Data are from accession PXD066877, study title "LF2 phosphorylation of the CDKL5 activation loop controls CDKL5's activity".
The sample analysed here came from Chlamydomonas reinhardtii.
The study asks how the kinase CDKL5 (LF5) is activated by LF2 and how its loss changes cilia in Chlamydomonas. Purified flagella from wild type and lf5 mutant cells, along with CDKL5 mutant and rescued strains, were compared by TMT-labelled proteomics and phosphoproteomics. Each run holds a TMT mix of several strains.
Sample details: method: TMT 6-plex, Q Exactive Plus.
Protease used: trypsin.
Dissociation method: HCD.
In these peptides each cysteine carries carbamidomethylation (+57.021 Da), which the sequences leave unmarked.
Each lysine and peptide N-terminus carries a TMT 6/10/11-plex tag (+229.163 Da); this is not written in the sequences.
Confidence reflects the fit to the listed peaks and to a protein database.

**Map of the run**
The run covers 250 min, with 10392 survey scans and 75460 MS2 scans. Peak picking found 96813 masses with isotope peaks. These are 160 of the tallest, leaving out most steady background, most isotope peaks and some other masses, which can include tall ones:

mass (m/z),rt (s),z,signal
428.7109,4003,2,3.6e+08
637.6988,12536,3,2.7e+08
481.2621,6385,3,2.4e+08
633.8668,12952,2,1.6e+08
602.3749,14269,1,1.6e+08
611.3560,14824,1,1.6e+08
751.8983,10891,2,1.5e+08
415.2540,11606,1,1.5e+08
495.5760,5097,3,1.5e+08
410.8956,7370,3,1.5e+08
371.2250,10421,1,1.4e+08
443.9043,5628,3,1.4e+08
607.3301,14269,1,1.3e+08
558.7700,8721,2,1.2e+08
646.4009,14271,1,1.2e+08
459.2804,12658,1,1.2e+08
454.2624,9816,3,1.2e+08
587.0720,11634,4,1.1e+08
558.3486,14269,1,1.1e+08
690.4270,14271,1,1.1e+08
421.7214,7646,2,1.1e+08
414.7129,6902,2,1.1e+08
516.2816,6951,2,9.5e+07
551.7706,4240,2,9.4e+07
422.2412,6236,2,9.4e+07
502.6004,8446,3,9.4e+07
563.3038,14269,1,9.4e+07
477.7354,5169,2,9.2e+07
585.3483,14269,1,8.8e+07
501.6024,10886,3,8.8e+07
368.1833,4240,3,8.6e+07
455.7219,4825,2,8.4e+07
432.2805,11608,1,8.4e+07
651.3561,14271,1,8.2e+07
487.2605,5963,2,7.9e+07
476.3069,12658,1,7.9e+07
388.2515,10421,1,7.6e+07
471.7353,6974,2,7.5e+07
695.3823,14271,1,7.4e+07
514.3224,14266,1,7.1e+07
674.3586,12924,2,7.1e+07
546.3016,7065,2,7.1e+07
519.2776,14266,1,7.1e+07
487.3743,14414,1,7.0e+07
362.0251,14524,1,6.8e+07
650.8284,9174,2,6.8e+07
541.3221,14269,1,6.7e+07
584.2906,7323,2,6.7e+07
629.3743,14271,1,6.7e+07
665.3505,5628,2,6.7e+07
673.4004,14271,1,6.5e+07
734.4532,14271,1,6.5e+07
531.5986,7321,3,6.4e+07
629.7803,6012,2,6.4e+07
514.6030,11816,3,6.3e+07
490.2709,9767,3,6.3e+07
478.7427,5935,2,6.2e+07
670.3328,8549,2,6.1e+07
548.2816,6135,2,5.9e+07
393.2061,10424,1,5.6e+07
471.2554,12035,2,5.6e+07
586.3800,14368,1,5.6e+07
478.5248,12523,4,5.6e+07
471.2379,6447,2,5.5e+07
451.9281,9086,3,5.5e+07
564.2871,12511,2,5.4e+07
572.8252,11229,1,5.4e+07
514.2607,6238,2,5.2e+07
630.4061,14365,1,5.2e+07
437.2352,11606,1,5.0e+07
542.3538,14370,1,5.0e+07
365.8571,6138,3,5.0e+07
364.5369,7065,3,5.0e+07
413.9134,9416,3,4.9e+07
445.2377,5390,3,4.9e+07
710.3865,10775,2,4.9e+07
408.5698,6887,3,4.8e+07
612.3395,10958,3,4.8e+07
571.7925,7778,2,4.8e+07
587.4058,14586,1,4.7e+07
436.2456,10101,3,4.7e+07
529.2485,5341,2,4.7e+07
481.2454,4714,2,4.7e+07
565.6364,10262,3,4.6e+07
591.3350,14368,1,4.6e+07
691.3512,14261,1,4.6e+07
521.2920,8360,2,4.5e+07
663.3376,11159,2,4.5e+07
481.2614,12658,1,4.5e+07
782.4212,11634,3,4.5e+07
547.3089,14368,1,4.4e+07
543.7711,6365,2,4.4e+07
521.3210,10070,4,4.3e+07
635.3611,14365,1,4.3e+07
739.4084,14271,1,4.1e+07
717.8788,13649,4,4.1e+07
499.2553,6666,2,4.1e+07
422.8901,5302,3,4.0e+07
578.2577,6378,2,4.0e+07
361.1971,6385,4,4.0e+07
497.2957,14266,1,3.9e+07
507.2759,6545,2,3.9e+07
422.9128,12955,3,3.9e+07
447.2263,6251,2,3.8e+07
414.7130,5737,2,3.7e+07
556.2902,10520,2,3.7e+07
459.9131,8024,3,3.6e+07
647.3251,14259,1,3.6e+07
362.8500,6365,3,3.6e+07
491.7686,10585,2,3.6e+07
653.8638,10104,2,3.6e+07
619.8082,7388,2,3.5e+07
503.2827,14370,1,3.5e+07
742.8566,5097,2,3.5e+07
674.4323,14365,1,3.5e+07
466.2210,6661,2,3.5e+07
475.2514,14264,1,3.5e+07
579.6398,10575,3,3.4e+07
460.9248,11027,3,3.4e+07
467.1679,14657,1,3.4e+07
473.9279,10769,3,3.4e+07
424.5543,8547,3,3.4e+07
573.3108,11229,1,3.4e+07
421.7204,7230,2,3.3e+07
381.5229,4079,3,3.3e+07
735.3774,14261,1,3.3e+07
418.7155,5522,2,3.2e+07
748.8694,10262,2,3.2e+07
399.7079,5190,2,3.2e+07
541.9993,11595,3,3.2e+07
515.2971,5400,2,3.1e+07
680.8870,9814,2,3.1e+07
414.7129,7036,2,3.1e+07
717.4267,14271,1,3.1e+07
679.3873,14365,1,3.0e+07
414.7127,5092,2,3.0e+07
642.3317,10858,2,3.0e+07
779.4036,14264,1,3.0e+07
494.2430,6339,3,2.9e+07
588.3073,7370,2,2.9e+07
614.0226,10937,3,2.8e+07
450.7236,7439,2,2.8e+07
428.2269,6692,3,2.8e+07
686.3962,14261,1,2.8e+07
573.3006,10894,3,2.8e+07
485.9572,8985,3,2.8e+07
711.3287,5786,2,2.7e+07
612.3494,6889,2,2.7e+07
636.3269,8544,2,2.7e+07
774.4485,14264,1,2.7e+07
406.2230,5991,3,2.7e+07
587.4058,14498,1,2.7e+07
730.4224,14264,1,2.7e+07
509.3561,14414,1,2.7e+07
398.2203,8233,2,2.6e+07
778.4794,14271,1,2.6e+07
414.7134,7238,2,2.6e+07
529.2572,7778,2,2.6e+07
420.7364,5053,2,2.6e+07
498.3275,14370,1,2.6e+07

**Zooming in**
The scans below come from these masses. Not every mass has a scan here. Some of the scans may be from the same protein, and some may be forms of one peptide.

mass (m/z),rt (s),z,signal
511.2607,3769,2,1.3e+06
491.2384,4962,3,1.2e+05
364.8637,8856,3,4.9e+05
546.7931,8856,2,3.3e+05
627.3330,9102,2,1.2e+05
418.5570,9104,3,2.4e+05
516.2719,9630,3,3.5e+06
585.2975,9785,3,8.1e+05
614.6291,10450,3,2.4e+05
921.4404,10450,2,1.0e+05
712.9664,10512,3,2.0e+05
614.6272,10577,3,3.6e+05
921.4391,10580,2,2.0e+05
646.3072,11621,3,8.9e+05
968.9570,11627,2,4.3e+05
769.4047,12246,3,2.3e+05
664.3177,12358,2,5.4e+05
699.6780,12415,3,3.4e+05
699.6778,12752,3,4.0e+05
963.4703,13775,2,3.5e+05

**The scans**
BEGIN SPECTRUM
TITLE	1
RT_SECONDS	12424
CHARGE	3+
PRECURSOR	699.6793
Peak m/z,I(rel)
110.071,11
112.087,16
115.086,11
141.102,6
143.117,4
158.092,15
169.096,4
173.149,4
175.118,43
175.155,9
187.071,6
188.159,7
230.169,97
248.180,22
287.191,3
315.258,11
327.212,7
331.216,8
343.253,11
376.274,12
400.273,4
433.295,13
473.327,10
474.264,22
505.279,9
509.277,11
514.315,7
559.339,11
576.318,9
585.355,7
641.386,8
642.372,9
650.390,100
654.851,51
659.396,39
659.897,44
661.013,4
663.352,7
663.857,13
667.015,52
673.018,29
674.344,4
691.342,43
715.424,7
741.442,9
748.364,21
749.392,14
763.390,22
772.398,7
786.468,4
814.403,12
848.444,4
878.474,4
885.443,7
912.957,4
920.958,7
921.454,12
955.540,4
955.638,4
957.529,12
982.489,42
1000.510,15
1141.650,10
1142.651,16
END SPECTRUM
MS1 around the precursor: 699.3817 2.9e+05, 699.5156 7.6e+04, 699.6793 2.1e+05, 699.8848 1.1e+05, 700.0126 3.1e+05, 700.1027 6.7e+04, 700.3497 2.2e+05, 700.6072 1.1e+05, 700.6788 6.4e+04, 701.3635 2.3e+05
Peak identities: tag ion 230.17; p-H3PO4 3+ 667.02; y13-H3PO4 2+ 654.85; y1 175.12; b5 691.34; y10-H3PO4 982.49; b14-H3PO4 2+ 763.39; y4 474.26; b6 748.36; Imm-R-NH3 112.09; y1-NH3 158.09; y8-H3PO4 814.40; b8 2+ 509.28; b3 505.28; b4 576.32; b1 331.22; y9-H3PO4 885.44; internal-GLR 327.21; b12-H3PO4 2+ 663.35; b17-H3PO4 2+ 912.96; b16-H3PO4 2+ 848.44; y6 674.34
Potential peptides:
* TSSADGLRPAAS[+79.9663]AELGER [almost certain, 99%]
From: Ion transport domain-containing protein (CHLRE_10g444850v5, A0A2K3DAR0)

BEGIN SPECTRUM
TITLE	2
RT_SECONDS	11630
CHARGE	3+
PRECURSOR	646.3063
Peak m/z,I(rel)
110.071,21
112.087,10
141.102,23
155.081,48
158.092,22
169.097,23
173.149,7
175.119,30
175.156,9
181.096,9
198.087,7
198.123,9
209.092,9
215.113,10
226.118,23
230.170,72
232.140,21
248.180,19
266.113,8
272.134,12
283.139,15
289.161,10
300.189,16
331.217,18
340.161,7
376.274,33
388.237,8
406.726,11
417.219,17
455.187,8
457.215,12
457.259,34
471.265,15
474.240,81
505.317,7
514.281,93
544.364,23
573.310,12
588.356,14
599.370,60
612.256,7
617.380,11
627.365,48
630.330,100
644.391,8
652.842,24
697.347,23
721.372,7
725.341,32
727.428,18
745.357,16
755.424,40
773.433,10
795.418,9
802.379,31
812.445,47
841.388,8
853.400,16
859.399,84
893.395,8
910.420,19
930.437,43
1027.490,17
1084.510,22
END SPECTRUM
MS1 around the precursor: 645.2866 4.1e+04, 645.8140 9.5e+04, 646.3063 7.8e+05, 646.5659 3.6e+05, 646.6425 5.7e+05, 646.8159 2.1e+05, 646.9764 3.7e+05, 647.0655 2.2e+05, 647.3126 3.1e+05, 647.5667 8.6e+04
Peak identities: y8 630.33; b4-H3PO4 514.28; y11 859.40; y6 474.24; tag ion 230.17; b5-H3PO4 627.37; internal-GP 155.08; b7-H3PO4 812.45; y12 930.44; b6-H3PO4 755.42; b3-H3PO4 457.26; b5 725.34; y10 802.38; y1 175.12; internal-PA-CO 141.10; a5 697.35; internal-GPA 226.12; internal-PA 169.10; y1-NH3 158.09; y14 1084.51; y2 232.14; b7 910.42; b1 331.22; y5 417.22; y13 1027.49; b6 853.40; y9 745.36; internal-QGP 283.14; y7 573.31; y3-NH3 272.13; y6-NH3 457.22; Imm-R-NH3 112.09; y2-NH3 215.11; y3 289.16; internal-PAGGDG 455.19; b2 388.24; b7-NH3 893.40; y11-H2O 841.39; b4 612.26
Potential peptides:
* TGS[+79.9663]GLQGPAGGDGVGGAGGR [almost certain, 99%]
From: Ion transport domain-containing protein (CHLRE_10g444850v5, A0A2K3DAR0)

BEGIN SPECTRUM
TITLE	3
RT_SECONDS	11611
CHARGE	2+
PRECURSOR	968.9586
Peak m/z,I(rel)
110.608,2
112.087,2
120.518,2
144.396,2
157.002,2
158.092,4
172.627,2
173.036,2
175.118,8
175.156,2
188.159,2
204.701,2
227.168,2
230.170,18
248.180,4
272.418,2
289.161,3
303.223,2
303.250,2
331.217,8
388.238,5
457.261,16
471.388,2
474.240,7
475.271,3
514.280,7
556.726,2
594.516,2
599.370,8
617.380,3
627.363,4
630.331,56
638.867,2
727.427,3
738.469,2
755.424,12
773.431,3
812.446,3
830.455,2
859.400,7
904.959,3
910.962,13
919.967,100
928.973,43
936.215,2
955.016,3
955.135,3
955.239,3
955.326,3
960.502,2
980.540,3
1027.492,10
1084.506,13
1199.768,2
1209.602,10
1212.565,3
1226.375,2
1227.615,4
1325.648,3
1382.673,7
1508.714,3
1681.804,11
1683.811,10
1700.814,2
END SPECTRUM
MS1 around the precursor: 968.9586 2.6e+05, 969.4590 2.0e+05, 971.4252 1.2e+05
The same neutral mass as scan 2, in a different charge state and at about the same time. Shared peaks include scan 2's b2, y1, y3, y6, y8, y11, y13 and y14.
Peak identities: p-H3PO4 2+ 919.97; y8 630.33; tag ion 230.17; b3-H3PO4 457.26; y14 1084.51; b6-H3PO4 755.42; b12-H3PO4 1209.60; y13 1027.49; y1 175.12; b1 331.22; y17 1382.67; y11 859.40; y6 474.24; b4-H3PO4 514.28; b2 388.24; b5-H3PO4 627.36; y1-NH3 158.09; y19-H3PO4 1508.71; y16 1325.65; b7-H3PO4 812.45; b9-H3PO4 980.54; y15 1212.57; y3 289.16; a1 303.22; Imm-R-NH3 112.09
Potential peptides:
* TGS[+79.9663]GLQGPAGGDGVGGAGGR [almost certain, 99%]
From: Ion transport domain-containing protein (CHLRE_10g444850v5, A0A2K3DAR0)

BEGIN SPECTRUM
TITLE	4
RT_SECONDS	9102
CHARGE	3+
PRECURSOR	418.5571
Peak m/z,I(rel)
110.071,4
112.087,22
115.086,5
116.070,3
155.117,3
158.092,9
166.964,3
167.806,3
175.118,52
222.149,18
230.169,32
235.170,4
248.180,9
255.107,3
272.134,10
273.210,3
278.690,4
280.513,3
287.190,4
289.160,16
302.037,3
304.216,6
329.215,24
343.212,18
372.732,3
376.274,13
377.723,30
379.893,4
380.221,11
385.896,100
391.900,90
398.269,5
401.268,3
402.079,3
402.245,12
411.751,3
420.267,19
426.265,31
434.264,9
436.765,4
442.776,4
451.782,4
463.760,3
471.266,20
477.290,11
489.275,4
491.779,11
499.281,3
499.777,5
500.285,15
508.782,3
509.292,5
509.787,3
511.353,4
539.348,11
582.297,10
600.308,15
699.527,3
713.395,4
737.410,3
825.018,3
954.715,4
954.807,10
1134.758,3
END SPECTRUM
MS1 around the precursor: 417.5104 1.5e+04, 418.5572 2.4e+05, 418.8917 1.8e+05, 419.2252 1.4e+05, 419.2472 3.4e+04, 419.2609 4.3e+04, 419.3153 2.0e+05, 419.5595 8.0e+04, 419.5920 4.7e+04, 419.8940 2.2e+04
Peak identities: p-H3PO4 3+ 385.90; y1 175.12; tag ion 230.17; b2-NH3 426.27; b5-H3PO4 2+ 377.72; Imm-R-NH3 112.09; y4-H3PO4 471.27; b4 2+ 343.21; b2 2+ 222.15; y2 289.16; y5-H3PO4 600.31; y3 402.25; b3-NH3 539.35; y2-NH3 272.13; b6-H3PO4 2+ 434.26; y1-NH3 158.09; b1 287.19; y6-H3PO4 713.40; b3 2+ 278.69
Potential peptides:
* GRLES[+79.9663]INR [almost certain, 99%]
From: Ion transport domain-containing protein (CHLRE_10g444850v5, A0A2K3DAR0)

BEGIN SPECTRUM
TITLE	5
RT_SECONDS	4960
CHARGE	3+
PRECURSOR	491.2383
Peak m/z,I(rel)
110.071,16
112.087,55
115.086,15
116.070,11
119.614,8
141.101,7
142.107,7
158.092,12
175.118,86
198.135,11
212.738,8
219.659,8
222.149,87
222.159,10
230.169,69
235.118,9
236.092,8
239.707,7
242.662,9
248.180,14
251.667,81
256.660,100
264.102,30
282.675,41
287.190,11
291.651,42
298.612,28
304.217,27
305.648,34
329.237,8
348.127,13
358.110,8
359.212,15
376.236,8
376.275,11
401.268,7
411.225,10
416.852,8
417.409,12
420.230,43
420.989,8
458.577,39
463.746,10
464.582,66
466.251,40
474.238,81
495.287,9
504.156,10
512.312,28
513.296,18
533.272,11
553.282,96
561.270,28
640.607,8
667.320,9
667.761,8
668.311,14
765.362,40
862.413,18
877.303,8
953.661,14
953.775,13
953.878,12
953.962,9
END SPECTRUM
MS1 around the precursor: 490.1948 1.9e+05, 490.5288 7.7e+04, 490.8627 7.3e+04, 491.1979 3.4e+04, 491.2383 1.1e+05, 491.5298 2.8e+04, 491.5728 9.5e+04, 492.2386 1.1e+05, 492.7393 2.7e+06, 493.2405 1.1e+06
Peak identities: b3-H3PO4 2+ 256.66; y5 553.28; b2 2+ 222.15; y1 175.12; tag ion 230.17; Imm-R-NH3 112.09; y7 765.36; y4 466.25; p-H3PO4 3+ 458.58; b3 2+ 305.65; b3-H3PO4 512.31; y8 862.41; Imm-H 110.07; y6 668.31; y1-NH3 158.09; b1 287.19; b6-H3PO4 2+ 411.23
Potential peptides:
* GRS[+79.9663]PPDSPHGR [almost certain, 99%]
From: Ion transport domain-containing protein (CHLRE_10g444850v5, A0A2K3DAR0)

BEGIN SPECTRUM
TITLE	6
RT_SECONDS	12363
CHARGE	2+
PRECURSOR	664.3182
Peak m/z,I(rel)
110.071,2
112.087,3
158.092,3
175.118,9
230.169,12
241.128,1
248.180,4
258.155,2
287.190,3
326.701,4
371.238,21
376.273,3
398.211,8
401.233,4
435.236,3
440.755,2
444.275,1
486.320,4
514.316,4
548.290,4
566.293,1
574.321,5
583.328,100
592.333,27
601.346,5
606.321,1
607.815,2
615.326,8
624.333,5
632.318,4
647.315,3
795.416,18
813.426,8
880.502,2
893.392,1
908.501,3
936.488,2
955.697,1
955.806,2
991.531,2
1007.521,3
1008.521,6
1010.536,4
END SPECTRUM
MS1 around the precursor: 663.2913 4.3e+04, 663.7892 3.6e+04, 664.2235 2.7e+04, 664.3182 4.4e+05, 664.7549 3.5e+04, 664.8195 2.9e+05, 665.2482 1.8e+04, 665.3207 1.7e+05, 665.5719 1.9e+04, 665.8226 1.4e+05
Peak identities: y3-CH4SO 371.24; b7-H3PO4 795.42; tag ion 230.17; y1 175.12; p-H3PO4 2+ 615.33; b4 514.32; p-CH4SO 2+ 632.32; a4 486.32; b3 401.23; Imm-R-NH3 112.09; y5 647.32; y1-NH3 158.09; y3 435.24; b8-H3PO4 908.50; b1 287.19; y2-CH4SO 258.16; b7 893.39
Potential peptides:
* GGGLS[+79.9663]PDLM[+15.9949]R [almost certain, 99%]
From: Ion transport domain-containing protein (CHLRE_10g444850v5, A0A2K3DAR0)

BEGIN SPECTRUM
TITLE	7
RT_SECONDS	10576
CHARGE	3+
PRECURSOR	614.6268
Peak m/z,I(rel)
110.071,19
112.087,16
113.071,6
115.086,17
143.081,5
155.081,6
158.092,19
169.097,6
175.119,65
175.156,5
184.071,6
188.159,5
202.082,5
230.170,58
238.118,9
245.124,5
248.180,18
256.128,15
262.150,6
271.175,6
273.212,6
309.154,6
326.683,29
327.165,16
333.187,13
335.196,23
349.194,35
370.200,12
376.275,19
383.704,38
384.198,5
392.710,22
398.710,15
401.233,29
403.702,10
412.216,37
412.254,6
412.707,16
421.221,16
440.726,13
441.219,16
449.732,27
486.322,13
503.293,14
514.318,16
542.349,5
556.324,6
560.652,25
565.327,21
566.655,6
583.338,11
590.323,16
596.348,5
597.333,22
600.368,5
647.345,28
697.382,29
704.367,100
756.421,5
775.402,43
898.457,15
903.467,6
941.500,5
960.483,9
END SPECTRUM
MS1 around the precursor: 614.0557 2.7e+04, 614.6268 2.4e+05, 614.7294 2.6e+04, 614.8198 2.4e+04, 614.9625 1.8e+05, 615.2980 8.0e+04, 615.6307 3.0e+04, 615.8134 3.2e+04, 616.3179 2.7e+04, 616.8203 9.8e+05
Peak identities: y8 704.37; y1 175.12; tag ion 230.17; y9 775.40; b5-H3PO4 697.38; b2 401.23; y7 647.35; y1-NH3 158.09; Imm-R-NH3 112.09; y6 590.32; b3 514.32; b8-H3PO4 898.46; y5 503.29; y3 333.19; a3 486.32; b4-H3PO4 583.34; y12 960.48; y2 262.15; internal-SGG-H2O 184.07; y11 903.47; y2-NH3 245.12; internal-SGG 202.08
Potential peptides:
* GNIS[+79.9663]NSGGAAGGSGLASR [highly likely, 95%]
From: Ion transport domain-containing protein (CHLRE_10g444850v5, A0A2K3DAR0)

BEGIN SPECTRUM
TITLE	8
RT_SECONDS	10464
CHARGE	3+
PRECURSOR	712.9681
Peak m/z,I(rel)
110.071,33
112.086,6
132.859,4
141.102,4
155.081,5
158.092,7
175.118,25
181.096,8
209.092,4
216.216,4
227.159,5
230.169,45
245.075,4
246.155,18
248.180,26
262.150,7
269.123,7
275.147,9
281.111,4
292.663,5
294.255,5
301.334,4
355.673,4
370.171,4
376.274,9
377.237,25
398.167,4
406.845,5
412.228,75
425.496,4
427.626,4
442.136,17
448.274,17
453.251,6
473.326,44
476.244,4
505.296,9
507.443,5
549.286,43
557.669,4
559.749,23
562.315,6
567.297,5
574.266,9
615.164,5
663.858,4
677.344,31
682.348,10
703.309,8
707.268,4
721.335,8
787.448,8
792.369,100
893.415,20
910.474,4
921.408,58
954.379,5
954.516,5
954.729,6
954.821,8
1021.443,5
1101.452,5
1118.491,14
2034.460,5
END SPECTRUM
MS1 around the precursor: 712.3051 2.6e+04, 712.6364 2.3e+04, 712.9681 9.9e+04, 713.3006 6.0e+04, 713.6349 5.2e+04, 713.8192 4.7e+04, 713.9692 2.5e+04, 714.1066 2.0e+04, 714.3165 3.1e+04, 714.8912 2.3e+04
Peak identities: b6 792.37; y4-H3PO4 412.23; b7 921.41; tag ion 230.17; y5-H3PO4 549.29; Imm-H 110.07; b5 677.34; b1 377.24; y1 175.12; y11-H3PO4 2+ 559.75; a7 893.42; y2 246.16; b2 448.27; y11-H3PO4 1118.49; b3 505.30; y5-H3PO4 2+ 275.15; y7-H3PO4 721.34; internal-PGN 269.12; y1-NH3 158.09; Imm-R-NH3 112.09; b4 562.32; internal-PG 155.08; y10-H3PO4 1021.44; internal-DE 245.08; internal-EPGN 398.17
Potential peptides:
* FAGGDDEPGNEGDHPS[+79.9663]AR [almost certain, 99%]
From: Ion transport domain-containing protein (CHLRE_10g444850v5, A0A2K3DAR0)

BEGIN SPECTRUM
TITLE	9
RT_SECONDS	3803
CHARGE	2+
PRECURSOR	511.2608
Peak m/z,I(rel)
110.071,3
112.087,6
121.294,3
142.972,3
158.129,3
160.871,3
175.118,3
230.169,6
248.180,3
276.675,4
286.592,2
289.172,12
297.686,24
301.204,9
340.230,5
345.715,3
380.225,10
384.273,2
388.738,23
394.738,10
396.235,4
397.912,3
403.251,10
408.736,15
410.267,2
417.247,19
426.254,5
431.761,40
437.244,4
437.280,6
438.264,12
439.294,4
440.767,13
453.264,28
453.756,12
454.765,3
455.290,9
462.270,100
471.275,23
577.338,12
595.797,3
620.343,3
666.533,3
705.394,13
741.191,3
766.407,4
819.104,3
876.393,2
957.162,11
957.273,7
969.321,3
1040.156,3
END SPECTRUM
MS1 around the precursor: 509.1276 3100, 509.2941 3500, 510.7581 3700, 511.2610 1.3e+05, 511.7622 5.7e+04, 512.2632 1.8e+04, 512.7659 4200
Peak identities: -
Potential peptides: unidentified

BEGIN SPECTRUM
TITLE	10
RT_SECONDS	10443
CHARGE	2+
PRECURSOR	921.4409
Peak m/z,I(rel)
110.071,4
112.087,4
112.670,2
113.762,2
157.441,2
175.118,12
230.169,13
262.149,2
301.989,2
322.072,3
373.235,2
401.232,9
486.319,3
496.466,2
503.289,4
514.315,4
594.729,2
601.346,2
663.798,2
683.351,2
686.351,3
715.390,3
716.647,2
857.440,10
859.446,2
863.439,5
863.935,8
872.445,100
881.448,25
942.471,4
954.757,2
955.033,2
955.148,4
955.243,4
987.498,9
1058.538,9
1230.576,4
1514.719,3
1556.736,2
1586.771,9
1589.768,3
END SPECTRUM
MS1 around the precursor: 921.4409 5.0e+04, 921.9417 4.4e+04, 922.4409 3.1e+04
Same neutral mass as scan 7, at another charge, but 2 min earlier. A modification may sit on another residue here, which would move the fragments between the two sites. Recurring here: scan 7's b2, b3, y1, y2 and y5.
Peak identities: p-H3PO4 2+ 872.45; tag ion 230.17; y1 175.12; b9 987.50; b10 1058.54; b2 401.23; y15-H3PO4 1230.58; y12-H3PO4 942.47; y5 503.29; b3 514.32; Imm-R-NH3 112.09; a3 486.32; b5 715.39; y8-H3PO4 686.35; b4 601.35; b7 859.45; a2 373.24; y2 262.15
Potential peptides:
* GNISNSGGAAGGS[+79.9663]GLASR [almost certain, 99%]
From: Ion transport domain-containing protein (CHLRE_10g444850v5, A0A2K3DAR0)

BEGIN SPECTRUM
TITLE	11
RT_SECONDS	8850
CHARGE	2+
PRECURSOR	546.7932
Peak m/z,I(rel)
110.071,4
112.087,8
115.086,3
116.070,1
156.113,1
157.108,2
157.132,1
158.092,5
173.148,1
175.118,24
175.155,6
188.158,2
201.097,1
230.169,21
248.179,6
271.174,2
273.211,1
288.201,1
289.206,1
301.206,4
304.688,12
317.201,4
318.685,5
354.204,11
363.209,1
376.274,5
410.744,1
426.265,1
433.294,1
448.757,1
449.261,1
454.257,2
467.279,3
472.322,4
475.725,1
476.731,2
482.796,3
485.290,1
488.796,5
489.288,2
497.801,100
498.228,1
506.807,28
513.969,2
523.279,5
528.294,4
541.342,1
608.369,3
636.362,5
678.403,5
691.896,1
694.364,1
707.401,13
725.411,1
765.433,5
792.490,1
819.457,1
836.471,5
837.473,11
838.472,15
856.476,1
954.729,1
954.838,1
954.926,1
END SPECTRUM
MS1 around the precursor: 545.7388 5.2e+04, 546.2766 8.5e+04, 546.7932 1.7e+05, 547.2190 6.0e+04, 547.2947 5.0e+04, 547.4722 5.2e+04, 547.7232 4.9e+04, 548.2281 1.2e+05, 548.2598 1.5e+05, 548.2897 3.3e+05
Peak identities: p-H3PO4 2+ 497.80; y1 175.12; tag ion 230.17; b5-H3PO4 707.40; b5-H3PO4 2+ 354.20; Imm-R-NH3 112.09; b3-H3PO4 523.28; b4-H3PO4 2+ 318.69; b4-H3PO4 636.36; y1-NH3 158.09; y6-H3PO4 678.40; b1 317.20; y4 472.32; Imm-H 110.07; y2-NH3 271.17; b2 454.26; y1-H2O 157.11; a1 289.21; a2 426.27; y5-H3PO4 541.34; y2 288.20; b6-H3PO4 2+ 410.74
Potential peptides:
* SHS[+79.9663]LALR [almost certain, 99%]
From: Ion transport domain-containing protein (CHLRE_10g444850v5, A0A2K3DAR0)

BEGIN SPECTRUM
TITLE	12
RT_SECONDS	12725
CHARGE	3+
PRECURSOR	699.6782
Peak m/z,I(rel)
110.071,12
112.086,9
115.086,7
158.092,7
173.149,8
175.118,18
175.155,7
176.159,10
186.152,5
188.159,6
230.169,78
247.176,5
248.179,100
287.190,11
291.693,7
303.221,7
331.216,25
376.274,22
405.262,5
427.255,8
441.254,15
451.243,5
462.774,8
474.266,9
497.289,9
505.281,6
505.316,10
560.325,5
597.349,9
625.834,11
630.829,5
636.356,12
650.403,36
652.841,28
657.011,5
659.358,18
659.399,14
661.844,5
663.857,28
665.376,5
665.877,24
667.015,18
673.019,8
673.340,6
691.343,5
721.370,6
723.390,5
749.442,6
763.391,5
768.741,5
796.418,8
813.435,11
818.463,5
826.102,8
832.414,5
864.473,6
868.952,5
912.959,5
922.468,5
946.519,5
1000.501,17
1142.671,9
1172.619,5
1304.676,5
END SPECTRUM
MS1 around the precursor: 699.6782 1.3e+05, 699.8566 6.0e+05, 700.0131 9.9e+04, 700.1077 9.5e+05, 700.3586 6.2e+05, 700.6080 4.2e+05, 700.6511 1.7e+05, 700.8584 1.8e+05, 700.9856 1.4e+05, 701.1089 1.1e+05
The same precursor as scan 1, but 5 min later. A modification may sit on another residue here, which would move the fragments between the two sites. Shared peaks include that scan's b1, y1 and y4.
Peak identities: tag ion 230.17; y13 2+ 663.86; b1 331.22; p-H3PO4 3+ 667.02; y1 175.12; y10 1000.50; y4 474.27; Imm-R-NH3 112.09; a1 303.22; y1-NH3 158.09; y14 2+ 721.37; b14-H3PO4 2+ 763.39; y8 832.41; b17-H3PO4 2+ 912.96
Potential peptides:
* TS[+79.9663]SADGLRPAASAELGER [about even, 55%]
* TSS[+79.9663]ADGLRPAASAELGER [less likely, 30%]
From: Ion transport domain-containing protein (CHLRE_10g444850v5, A0A2K3DAR0)

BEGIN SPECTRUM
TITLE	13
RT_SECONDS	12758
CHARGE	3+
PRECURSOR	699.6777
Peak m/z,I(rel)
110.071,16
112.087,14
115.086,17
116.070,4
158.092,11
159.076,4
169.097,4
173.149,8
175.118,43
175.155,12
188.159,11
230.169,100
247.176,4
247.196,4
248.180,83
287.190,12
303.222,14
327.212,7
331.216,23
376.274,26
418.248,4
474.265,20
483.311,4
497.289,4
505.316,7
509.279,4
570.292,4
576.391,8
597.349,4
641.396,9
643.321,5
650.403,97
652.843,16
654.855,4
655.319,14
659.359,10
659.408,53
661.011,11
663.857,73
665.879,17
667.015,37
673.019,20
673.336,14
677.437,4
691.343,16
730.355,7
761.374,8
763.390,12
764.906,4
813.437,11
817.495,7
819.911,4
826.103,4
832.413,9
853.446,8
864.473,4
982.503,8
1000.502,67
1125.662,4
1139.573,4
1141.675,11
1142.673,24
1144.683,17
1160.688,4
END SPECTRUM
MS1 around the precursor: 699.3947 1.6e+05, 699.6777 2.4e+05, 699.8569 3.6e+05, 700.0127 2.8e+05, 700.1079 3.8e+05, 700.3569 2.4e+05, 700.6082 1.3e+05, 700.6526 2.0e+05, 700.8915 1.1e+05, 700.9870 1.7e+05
The same precursor as scan 1, but 6 min later. A modification may sit on another residue here, which would move the fragments between the two sites. Shared peaks include that scan's b1, y1 and y4.
Peak identities: tag ion 230.17; y13 2+ 663.86; y10 1000.50; y1 175.12; p-H3PO4 3+ 667.02; b1 331.22; y4 474.27; b5-H3PO4 673.34; Imm-R-NH3 112.09; a1 303.22; b14-H3PO4 2+ 763.39; y1-NH3 158.09; y8 832.41; y7 761.37; internal-GLR 327.21; b6-H3PO4 730.36; y11-NH3 2+ 570.29; y13-H2O 2+ 654.86; y11-NH3 1139.57; b2 418.25
Potential peptides:
* TSS[+79.9663]ADGLRPAASAELGER [highly likely, 90%]
* TS[+79.9663]SADGLRPAASAELGER [less likely, 5%]
From: Ion transport domain-containing protein (CHLRE_10g444850v5, A0A2K3DAR0)

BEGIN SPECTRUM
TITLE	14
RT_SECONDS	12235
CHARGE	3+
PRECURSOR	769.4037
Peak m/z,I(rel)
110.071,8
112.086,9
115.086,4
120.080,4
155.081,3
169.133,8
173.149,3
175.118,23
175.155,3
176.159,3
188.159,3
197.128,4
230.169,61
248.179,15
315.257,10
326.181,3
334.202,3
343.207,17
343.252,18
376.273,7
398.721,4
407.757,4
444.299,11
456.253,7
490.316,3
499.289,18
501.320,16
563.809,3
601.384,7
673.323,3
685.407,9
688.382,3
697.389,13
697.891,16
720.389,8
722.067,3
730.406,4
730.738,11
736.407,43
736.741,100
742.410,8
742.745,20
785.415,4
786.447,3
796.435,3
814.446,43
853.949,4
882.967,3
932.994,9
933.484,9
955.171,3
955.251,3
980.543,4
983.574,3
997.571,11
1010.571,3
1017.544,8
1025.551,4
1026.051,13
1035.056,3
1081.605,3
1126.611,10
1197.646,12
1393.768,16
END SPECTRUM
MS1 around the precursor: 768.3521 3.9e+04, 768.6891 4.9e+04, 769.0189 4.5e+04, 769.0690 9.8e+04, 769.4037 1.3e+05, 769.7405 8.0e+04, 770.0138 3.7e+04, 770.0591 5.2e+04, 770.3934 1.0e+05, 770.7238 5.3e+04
Peak identities: p-H3PO4 3+ isotope 736.74; tag ion 230.17; b6 814.45; p-H3PO4 3+ 736.41; y1 175.12; b1 343.25; y8-H3PO4 2+ 499.29; y3 343.21; y12-H3PO4 2+ isotope 697.89; y12-H3PO4 1393.77; b3 501.32; y12-H3PO4 2+ 697.39; y10-H3PO4 1197.65; b2 444.30; y8-H3PO4 997.57; y9-H3PO4 1126.61; a1 315.26; Imm-R-NH3 112.09; b5 685.41; internal-PV-CO 169.13; y5 2+ 407.76; internal-PV 197.13; y15-H3PO4 2+ 853.95; a6 786.45; b8 1010.57; y9-H3PO4 2+ 563.81; b6-H2O 796.44; b9 1081.61; y3-NH3 326.18; internal-GP 155.08
Potential peptides:
* LTGPSEPVAEGGS[+79.9663]NKPAR at M+1 [almost certain, 99%]
From: Ion transport domain-containing protein (CHLRE_10g444850v5, A0A2K3DAR0)

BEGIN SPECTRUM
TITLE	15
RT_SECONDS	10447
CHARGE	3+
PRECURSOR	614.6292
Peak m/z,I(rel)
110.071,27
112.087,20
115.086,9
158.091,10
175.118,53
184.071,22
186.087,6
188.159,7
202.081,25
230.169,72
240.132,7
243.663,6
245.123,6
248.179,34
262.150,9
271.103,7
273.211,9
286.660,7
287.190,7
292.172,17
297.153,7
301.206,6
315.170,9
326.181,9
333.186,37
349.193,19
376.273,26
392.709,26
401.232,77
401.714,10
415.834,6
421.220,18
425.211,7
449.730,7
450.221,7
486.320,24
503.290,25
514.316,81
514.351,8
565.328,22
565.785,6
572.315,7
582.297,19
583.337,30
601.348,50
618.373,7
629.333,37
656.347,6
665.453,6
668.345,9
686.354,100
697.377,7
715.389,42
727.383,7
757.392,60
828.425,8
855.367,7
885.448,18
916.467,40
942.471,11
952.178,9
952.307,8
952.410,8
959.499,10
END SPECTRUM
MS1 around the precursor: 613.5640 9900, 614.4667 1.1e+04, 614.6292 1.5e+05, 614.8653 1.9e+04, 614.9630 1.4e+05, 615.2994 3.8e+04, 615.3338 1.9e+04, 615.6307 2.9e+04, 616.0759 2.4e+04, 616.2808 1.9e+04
Same neutral mass as scan 10, at another charge and at about the same time. Recurring here: that scan's b2, b3, b4, b5, y1, y2 and y5.
Peak identities: y8-H3PO4 686.35; b3 514.32; b2 401.23; tag ion 230.17; y9-H3PO4 757.39; y1 175.12; b4 601.35; b5 715.39; b8 916.47; y7-H3PO4 629.33; y3 333.19; b4-H2O 583.34; internal-SN 202.08; y5 503.29; a3 486.32; internal-SN-H2O 184.07; Imm-R-NH3 112.09; y11-H3PO4 885.45; y12-H3PO4 942.47; y1-NH3 158.09; y7-H3PO4 2+ 315.17; y2 262.15; y10-H3PO4 828.43; y6-H3PO4 2+ 286.66; b1 287.19; b5-H2O 697.38; y6-H3PO4 572.32; y9 855.37; y2-NH3 245.12; internal-GGA 186.09
Potential peptides:
* GNISNSGGAAGGS[+79.9663]GLASR [almost certain, 99%]
From: Ion transport domain-containing protein (CHLRE_10g444850v5, A0A2K3DAR0)

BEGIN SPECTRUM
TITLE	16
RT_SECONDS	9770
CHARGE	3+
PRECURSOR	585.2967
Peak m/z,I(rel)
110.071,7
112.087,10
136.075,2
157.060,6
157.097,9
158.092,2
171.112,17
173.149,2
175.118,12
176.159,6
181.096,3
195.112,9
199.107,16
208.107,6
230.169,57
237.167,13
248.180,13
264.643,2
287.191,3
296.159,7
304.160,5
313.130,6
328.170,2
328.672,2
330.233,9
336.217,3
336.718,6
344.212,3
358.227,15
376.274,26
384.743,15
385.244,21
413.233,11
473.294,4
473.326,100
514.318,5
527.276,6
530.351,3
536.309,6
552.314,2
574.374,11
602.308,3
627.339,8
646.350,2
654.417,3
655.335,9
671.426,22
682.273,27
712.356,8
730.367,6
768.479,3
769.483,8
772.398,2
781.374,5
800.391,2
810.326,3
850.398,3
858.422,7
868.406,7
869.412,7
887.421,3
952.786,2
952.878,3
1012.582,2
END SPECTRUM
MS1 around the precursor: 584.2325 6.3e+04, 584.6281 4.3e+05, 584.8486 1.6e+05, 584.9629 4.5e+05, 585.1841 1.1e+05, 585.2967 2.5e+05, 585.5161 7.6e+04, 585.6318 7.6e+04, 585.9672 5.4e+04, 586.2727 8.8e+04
Peak identities: -
Potential peptides: unknown

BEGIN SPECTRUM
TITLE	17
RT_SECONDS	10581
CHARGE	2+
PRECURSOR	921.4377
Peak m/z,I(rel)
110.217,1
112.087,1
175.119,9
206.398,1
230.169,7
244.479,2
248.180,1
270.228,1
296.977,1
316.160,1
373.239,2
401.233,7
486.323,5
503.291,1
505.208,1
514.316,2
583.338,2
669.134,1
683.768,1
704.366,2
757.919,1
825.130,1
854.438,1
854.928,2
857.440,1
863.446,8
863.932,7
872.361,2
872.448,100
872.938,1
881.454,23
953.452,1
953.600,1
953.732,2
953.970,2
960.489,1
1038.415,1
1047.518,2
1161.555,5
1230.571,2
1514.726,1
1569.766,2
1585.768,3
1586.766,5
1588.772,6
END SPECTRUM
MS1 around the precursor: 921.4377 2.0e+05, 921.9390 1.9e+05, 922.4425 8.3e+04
Same neutral mass as scan 7, in a different charge state and at about the same time. Recurring here: scan 7's b2, b3, y1, y5, y8 and y12.
Peak identities: p-H3PO4 2+ 872.45; y1 175.12; tag ion 230.17; b2 401.23; a3 486.32; y14 1161.56; b4-H3PO4 583.34; y13 1047.52; a2 373.24; y15-H3PO4 1230.57; b17-H3PO4 1569.77; y8 704.37; b3 514.32; y12 960.49; y5 503.29; y3-NH3 316.16; Imm-R-NH3 112.09
Potential peptides:
* GNIS[+79.9663]NSGGAAGGSGLASR [highly likely, 90%]
From: Ion transport domain-containing protein (CHLRE_10g444850v5, A0A2K3DAR0)

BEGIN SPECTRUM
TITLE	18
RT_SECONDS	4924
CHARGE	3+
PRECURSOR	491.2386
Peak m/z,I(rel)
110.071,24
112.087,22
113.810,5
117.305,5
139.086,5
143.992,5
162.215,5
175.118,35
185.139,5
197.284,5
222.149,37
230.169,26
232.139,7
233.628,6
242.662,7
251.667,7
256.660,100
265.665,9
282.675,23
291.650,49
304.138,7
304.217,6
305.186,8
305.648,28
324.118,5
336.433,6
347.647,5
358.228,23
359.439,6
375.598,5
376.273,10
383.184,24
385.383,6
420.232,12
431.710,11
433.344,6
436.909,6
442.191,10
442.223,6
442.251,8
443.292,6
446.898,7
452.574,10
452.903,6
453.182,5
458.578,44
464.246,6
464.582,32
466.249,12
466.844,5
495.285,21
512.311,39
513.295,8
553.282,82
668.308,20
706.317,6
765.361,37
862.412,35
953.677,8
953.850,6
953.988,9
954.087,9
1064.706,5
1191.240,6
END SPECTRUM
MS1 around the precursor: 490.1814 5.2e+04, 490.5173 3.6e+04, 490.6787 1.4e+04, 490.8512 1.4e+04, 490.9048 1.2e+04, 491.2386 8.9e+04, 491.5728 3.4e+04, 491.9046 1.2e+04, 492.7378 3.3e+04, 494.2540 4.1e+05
Same precursor as scan 5. Recurring here: that scan's b2 2+, b3 2+, y1, y4, y5, y6, y7 and y8.
Peak identities: b3-H3PO4 2+ 256.66; y5 553.28; p-H3PO4 3+ 458.58; b3-H3PO4 512.31; b2 2+ 222.15; y7 765.36; y8 862.41; y1 175.12; b3 2+ 305.65; tag ion 230.17; y7 2+ 383.18; Imm-H 110.07; Imm-R-NH3 112.09; y6 668.31; y4 466.25; y8 2+ 431.71; b4-H3PO4 2+ 305.19; y2 232.14; b2 443.29; y4 2+ 233.63
Potential peptides:
* GRS[+79.9663]PPDSPHGR [almost certain, 99%]
From: Ion transport domain-containing protein (CHLRE_10g444850v5, A0A2K3DAR0)

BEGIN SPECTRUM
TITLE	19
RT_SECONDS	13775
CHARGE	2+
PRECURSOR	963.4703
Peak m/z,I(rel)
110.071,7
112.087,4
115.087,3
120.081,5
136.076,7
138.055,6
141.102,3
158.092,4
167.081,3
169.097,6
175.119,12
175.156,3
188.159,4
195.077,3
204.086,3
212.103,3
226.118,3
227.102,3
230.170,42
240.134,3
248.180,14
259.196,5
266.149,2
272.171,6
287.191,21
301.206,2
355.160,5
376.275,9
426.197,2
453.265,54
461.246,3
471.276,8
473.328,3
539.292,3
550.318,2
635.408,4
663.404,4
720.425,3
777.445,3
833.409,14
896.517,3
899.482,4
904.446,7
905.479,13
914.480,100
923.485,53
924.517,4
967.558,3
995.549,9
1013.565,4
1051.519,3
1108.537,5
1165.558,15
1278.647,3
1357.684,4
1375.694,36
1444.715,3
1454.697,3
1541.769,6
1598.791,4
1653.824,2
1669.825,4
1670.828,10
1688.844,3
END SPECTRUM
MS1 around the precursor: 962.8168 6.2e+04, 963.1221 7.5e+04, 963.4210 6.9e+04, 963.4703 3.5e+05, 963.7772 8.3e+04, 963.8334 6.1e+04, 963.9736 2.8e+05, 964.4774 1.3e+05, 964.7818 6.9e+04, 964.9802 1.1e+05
Peak identities: p-H3PO4 2+ 914.48; b3-H3PO4 453.27; tag ion 230.17; y15 1375.69; b1 287.19; y13 1165.56; y9 833.41; y1 175.12; b9-H3PO4 995.55; y10 904.45; y17-H3PO4 1541.77; internal-AP 169.10; y12 1108.54; Imm-F 120.08; a1 259.20; b5-H3PO4 663.40; b8-H3PO4 924.52; Imm-R-NH3 112.09; y15-H2O 1357.68; y1-NH3 158.09; b7-H3PO4 777.45; internal-AP-CO 141.10; y11 1051.52; y14 1278.65; y16-H3PO4 1444.72; y5 461.25; b6-H3PO4 720.43; b4-H3PO4 550.32
Potential peptides:
* GPS[+79.9663]PLGGFAPSSTAAGSR [almost certain, 99%]
From: Ion transport domain-containing protein (CHLRE_10g444850v5, A0A2K3DAR0)

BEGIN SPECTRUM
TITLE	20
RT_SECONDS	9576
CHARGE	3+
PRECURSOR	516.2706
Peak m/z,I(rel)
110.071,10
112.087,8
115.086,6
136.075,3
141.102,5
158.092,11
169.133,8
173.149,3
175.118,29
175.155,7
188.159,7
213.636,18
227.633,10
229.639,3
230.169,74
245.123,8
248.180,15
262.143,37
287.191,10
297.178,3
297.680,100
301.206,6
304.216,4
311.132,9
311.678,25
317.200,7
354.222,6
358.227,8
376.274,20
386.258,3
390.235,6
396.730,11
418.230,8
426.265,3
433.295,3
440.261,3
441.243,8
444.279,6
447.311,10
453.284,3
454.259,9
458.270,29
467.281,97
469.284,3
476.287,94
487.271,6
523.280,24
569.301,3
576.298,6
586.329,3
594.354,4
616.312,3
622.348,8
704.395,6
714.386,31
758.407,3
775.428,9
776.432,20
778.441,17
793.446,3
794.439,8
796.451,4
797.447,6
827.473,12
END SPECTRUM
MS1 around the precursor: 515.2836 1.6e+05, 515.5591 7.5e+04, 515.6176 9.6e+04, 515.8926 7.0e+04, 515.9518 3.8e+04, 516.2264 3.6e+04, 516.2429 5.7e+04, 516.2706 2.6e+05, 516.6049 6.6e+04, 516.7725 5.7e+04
Peak identities: tag ion 230.17; b3-H3PO4 2+ 262.14; y7 714.39; y4 458.27; y1 175.12; b4-H3PO4 2+ 311.68; b3-H3PO4 523.28; y8 827.47; b6-H3PO4 2+ 396.73; y1-NH3 158.09; Imm-H 110.07; b2 2+ 227.63; b2 454.26; b3 2+ 311.13; Imm-R-NH3 112.09; y2-NH3 245.12; b4-H3PO4 622.35; y4-NH3 441.24; b1 317.20; y4-H2O 440.26; y5 586.33; y5-NH3 569.30; a2 426.27; y4 2+ 229.64
Potential peptides:
* SHS[+79.9663]VLGAQPVSR [almost certain, 99%]
From: Ion transport domain-containing protein (CHLRE_10g444850v5, A0A2K3DAR0)

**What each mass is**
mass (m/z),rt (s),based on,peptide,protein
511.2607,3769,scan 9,unknown,-
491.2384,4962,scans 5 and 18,GRS[+79.9663]PPDSPHGR,Ion transport domain-containing protein (A0A2K3DAR0)
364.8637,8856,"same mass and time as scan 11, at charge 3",SHS[+79.9663]LALR,Ion transport domain-containing protein (A0A2K3DAR0)
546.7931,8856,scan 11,SHS[+79.9663]LALR,Ion transport domain-containing protein (A0A2K3DAR0)
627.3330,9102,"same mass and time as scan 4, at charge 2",GRLES[+79.9663]INR,Ion transport domain-containing protein (A0A2K3DAR0)
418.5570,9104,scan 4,GRLES[+79.9663]INR,Ion transport domain-containing protein (A0A2K3DAR0)
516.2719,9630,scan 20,SHS[+79.9663]VLGAQPVSR,Ion transport domain-containing protein (A0A2K3DAR0)
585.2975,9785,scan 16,unknown,-
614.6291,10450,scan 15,GNISNSGGAAGGS[+79.9663]GLASR,Ion transport domain-containing protein (A0A2K3DAR0)
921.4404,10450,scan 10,GNISNSGGAAGGS[+79.9663]GLASR,Ion transport domain-containing protein (A0A2K3DAR0)
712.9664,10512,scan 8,FAGGDDEPGNEGDHPS[+79.9663]AR,Ion transport domain-containing protein (A0A2K3DAR0)
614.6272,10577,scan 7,GNIS[+79.9663]NSGGAAGGSGLASR,Ion transport domain-containing protein (A0A2K3DAR0)
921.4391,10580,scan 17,GNIS[+79.9663]NSGGAAGGSGLASR,Ion transport domain-containing protein (A0A2K3DAR0)
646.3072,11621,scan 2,TGS[+79.9663]GLQGPAGGDGVGGAGGR,Ion transport domain-containing protein (A0A2K3DAR0)
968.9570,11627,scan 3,TGS[+79.9663]GLQGPAGGDGVGGAGGR,Ion transport domain-containing protein (A0A2K3DAR0)
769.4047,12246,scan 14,LTGPSEPVAEGGS[+79.9663]NKPAR at M+1,Ion transport domain-containing protein (A0A2K3DAR0)
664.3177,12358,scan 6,GGGLS[+79.9663]PDLM[+15.9949]R,Ion transport domain-containing protein (A0A2K3DAR0)
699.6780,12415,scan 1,TSSADGLRPAAS[+79.9663]AELGER,Ion transport domain-containing protein (A0A2K3DAR0)
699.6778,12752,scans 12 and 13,TSS[+79.9663]ADGLRPAASAELGER (site uncertain),Ion transport domain-containing protein (A0A2K3DAR0)
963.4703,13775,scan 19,GPS[+79.9663]PLGGFAPSSTAAGSR,Ion transport domain-containing protein (A0A2K3DAR0)

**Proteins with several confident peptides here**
- Scans 1, 2, 3, 4, 5, 6, 7, 8, 10, 11, 12, 13, 14, 15, 17, 18, 19 and 20: 11 peptides of Ion transport domain-containing protein (CHLRE_10g444850v5, A0A2K3DAR0). These scans cover residues 1293-1310, 1370-1407, 1732-1742, 1908-1925, 2014-2021, 2055-2072, 2139-2145, 2162-2171 and 3808-3837 of its 3838 residues.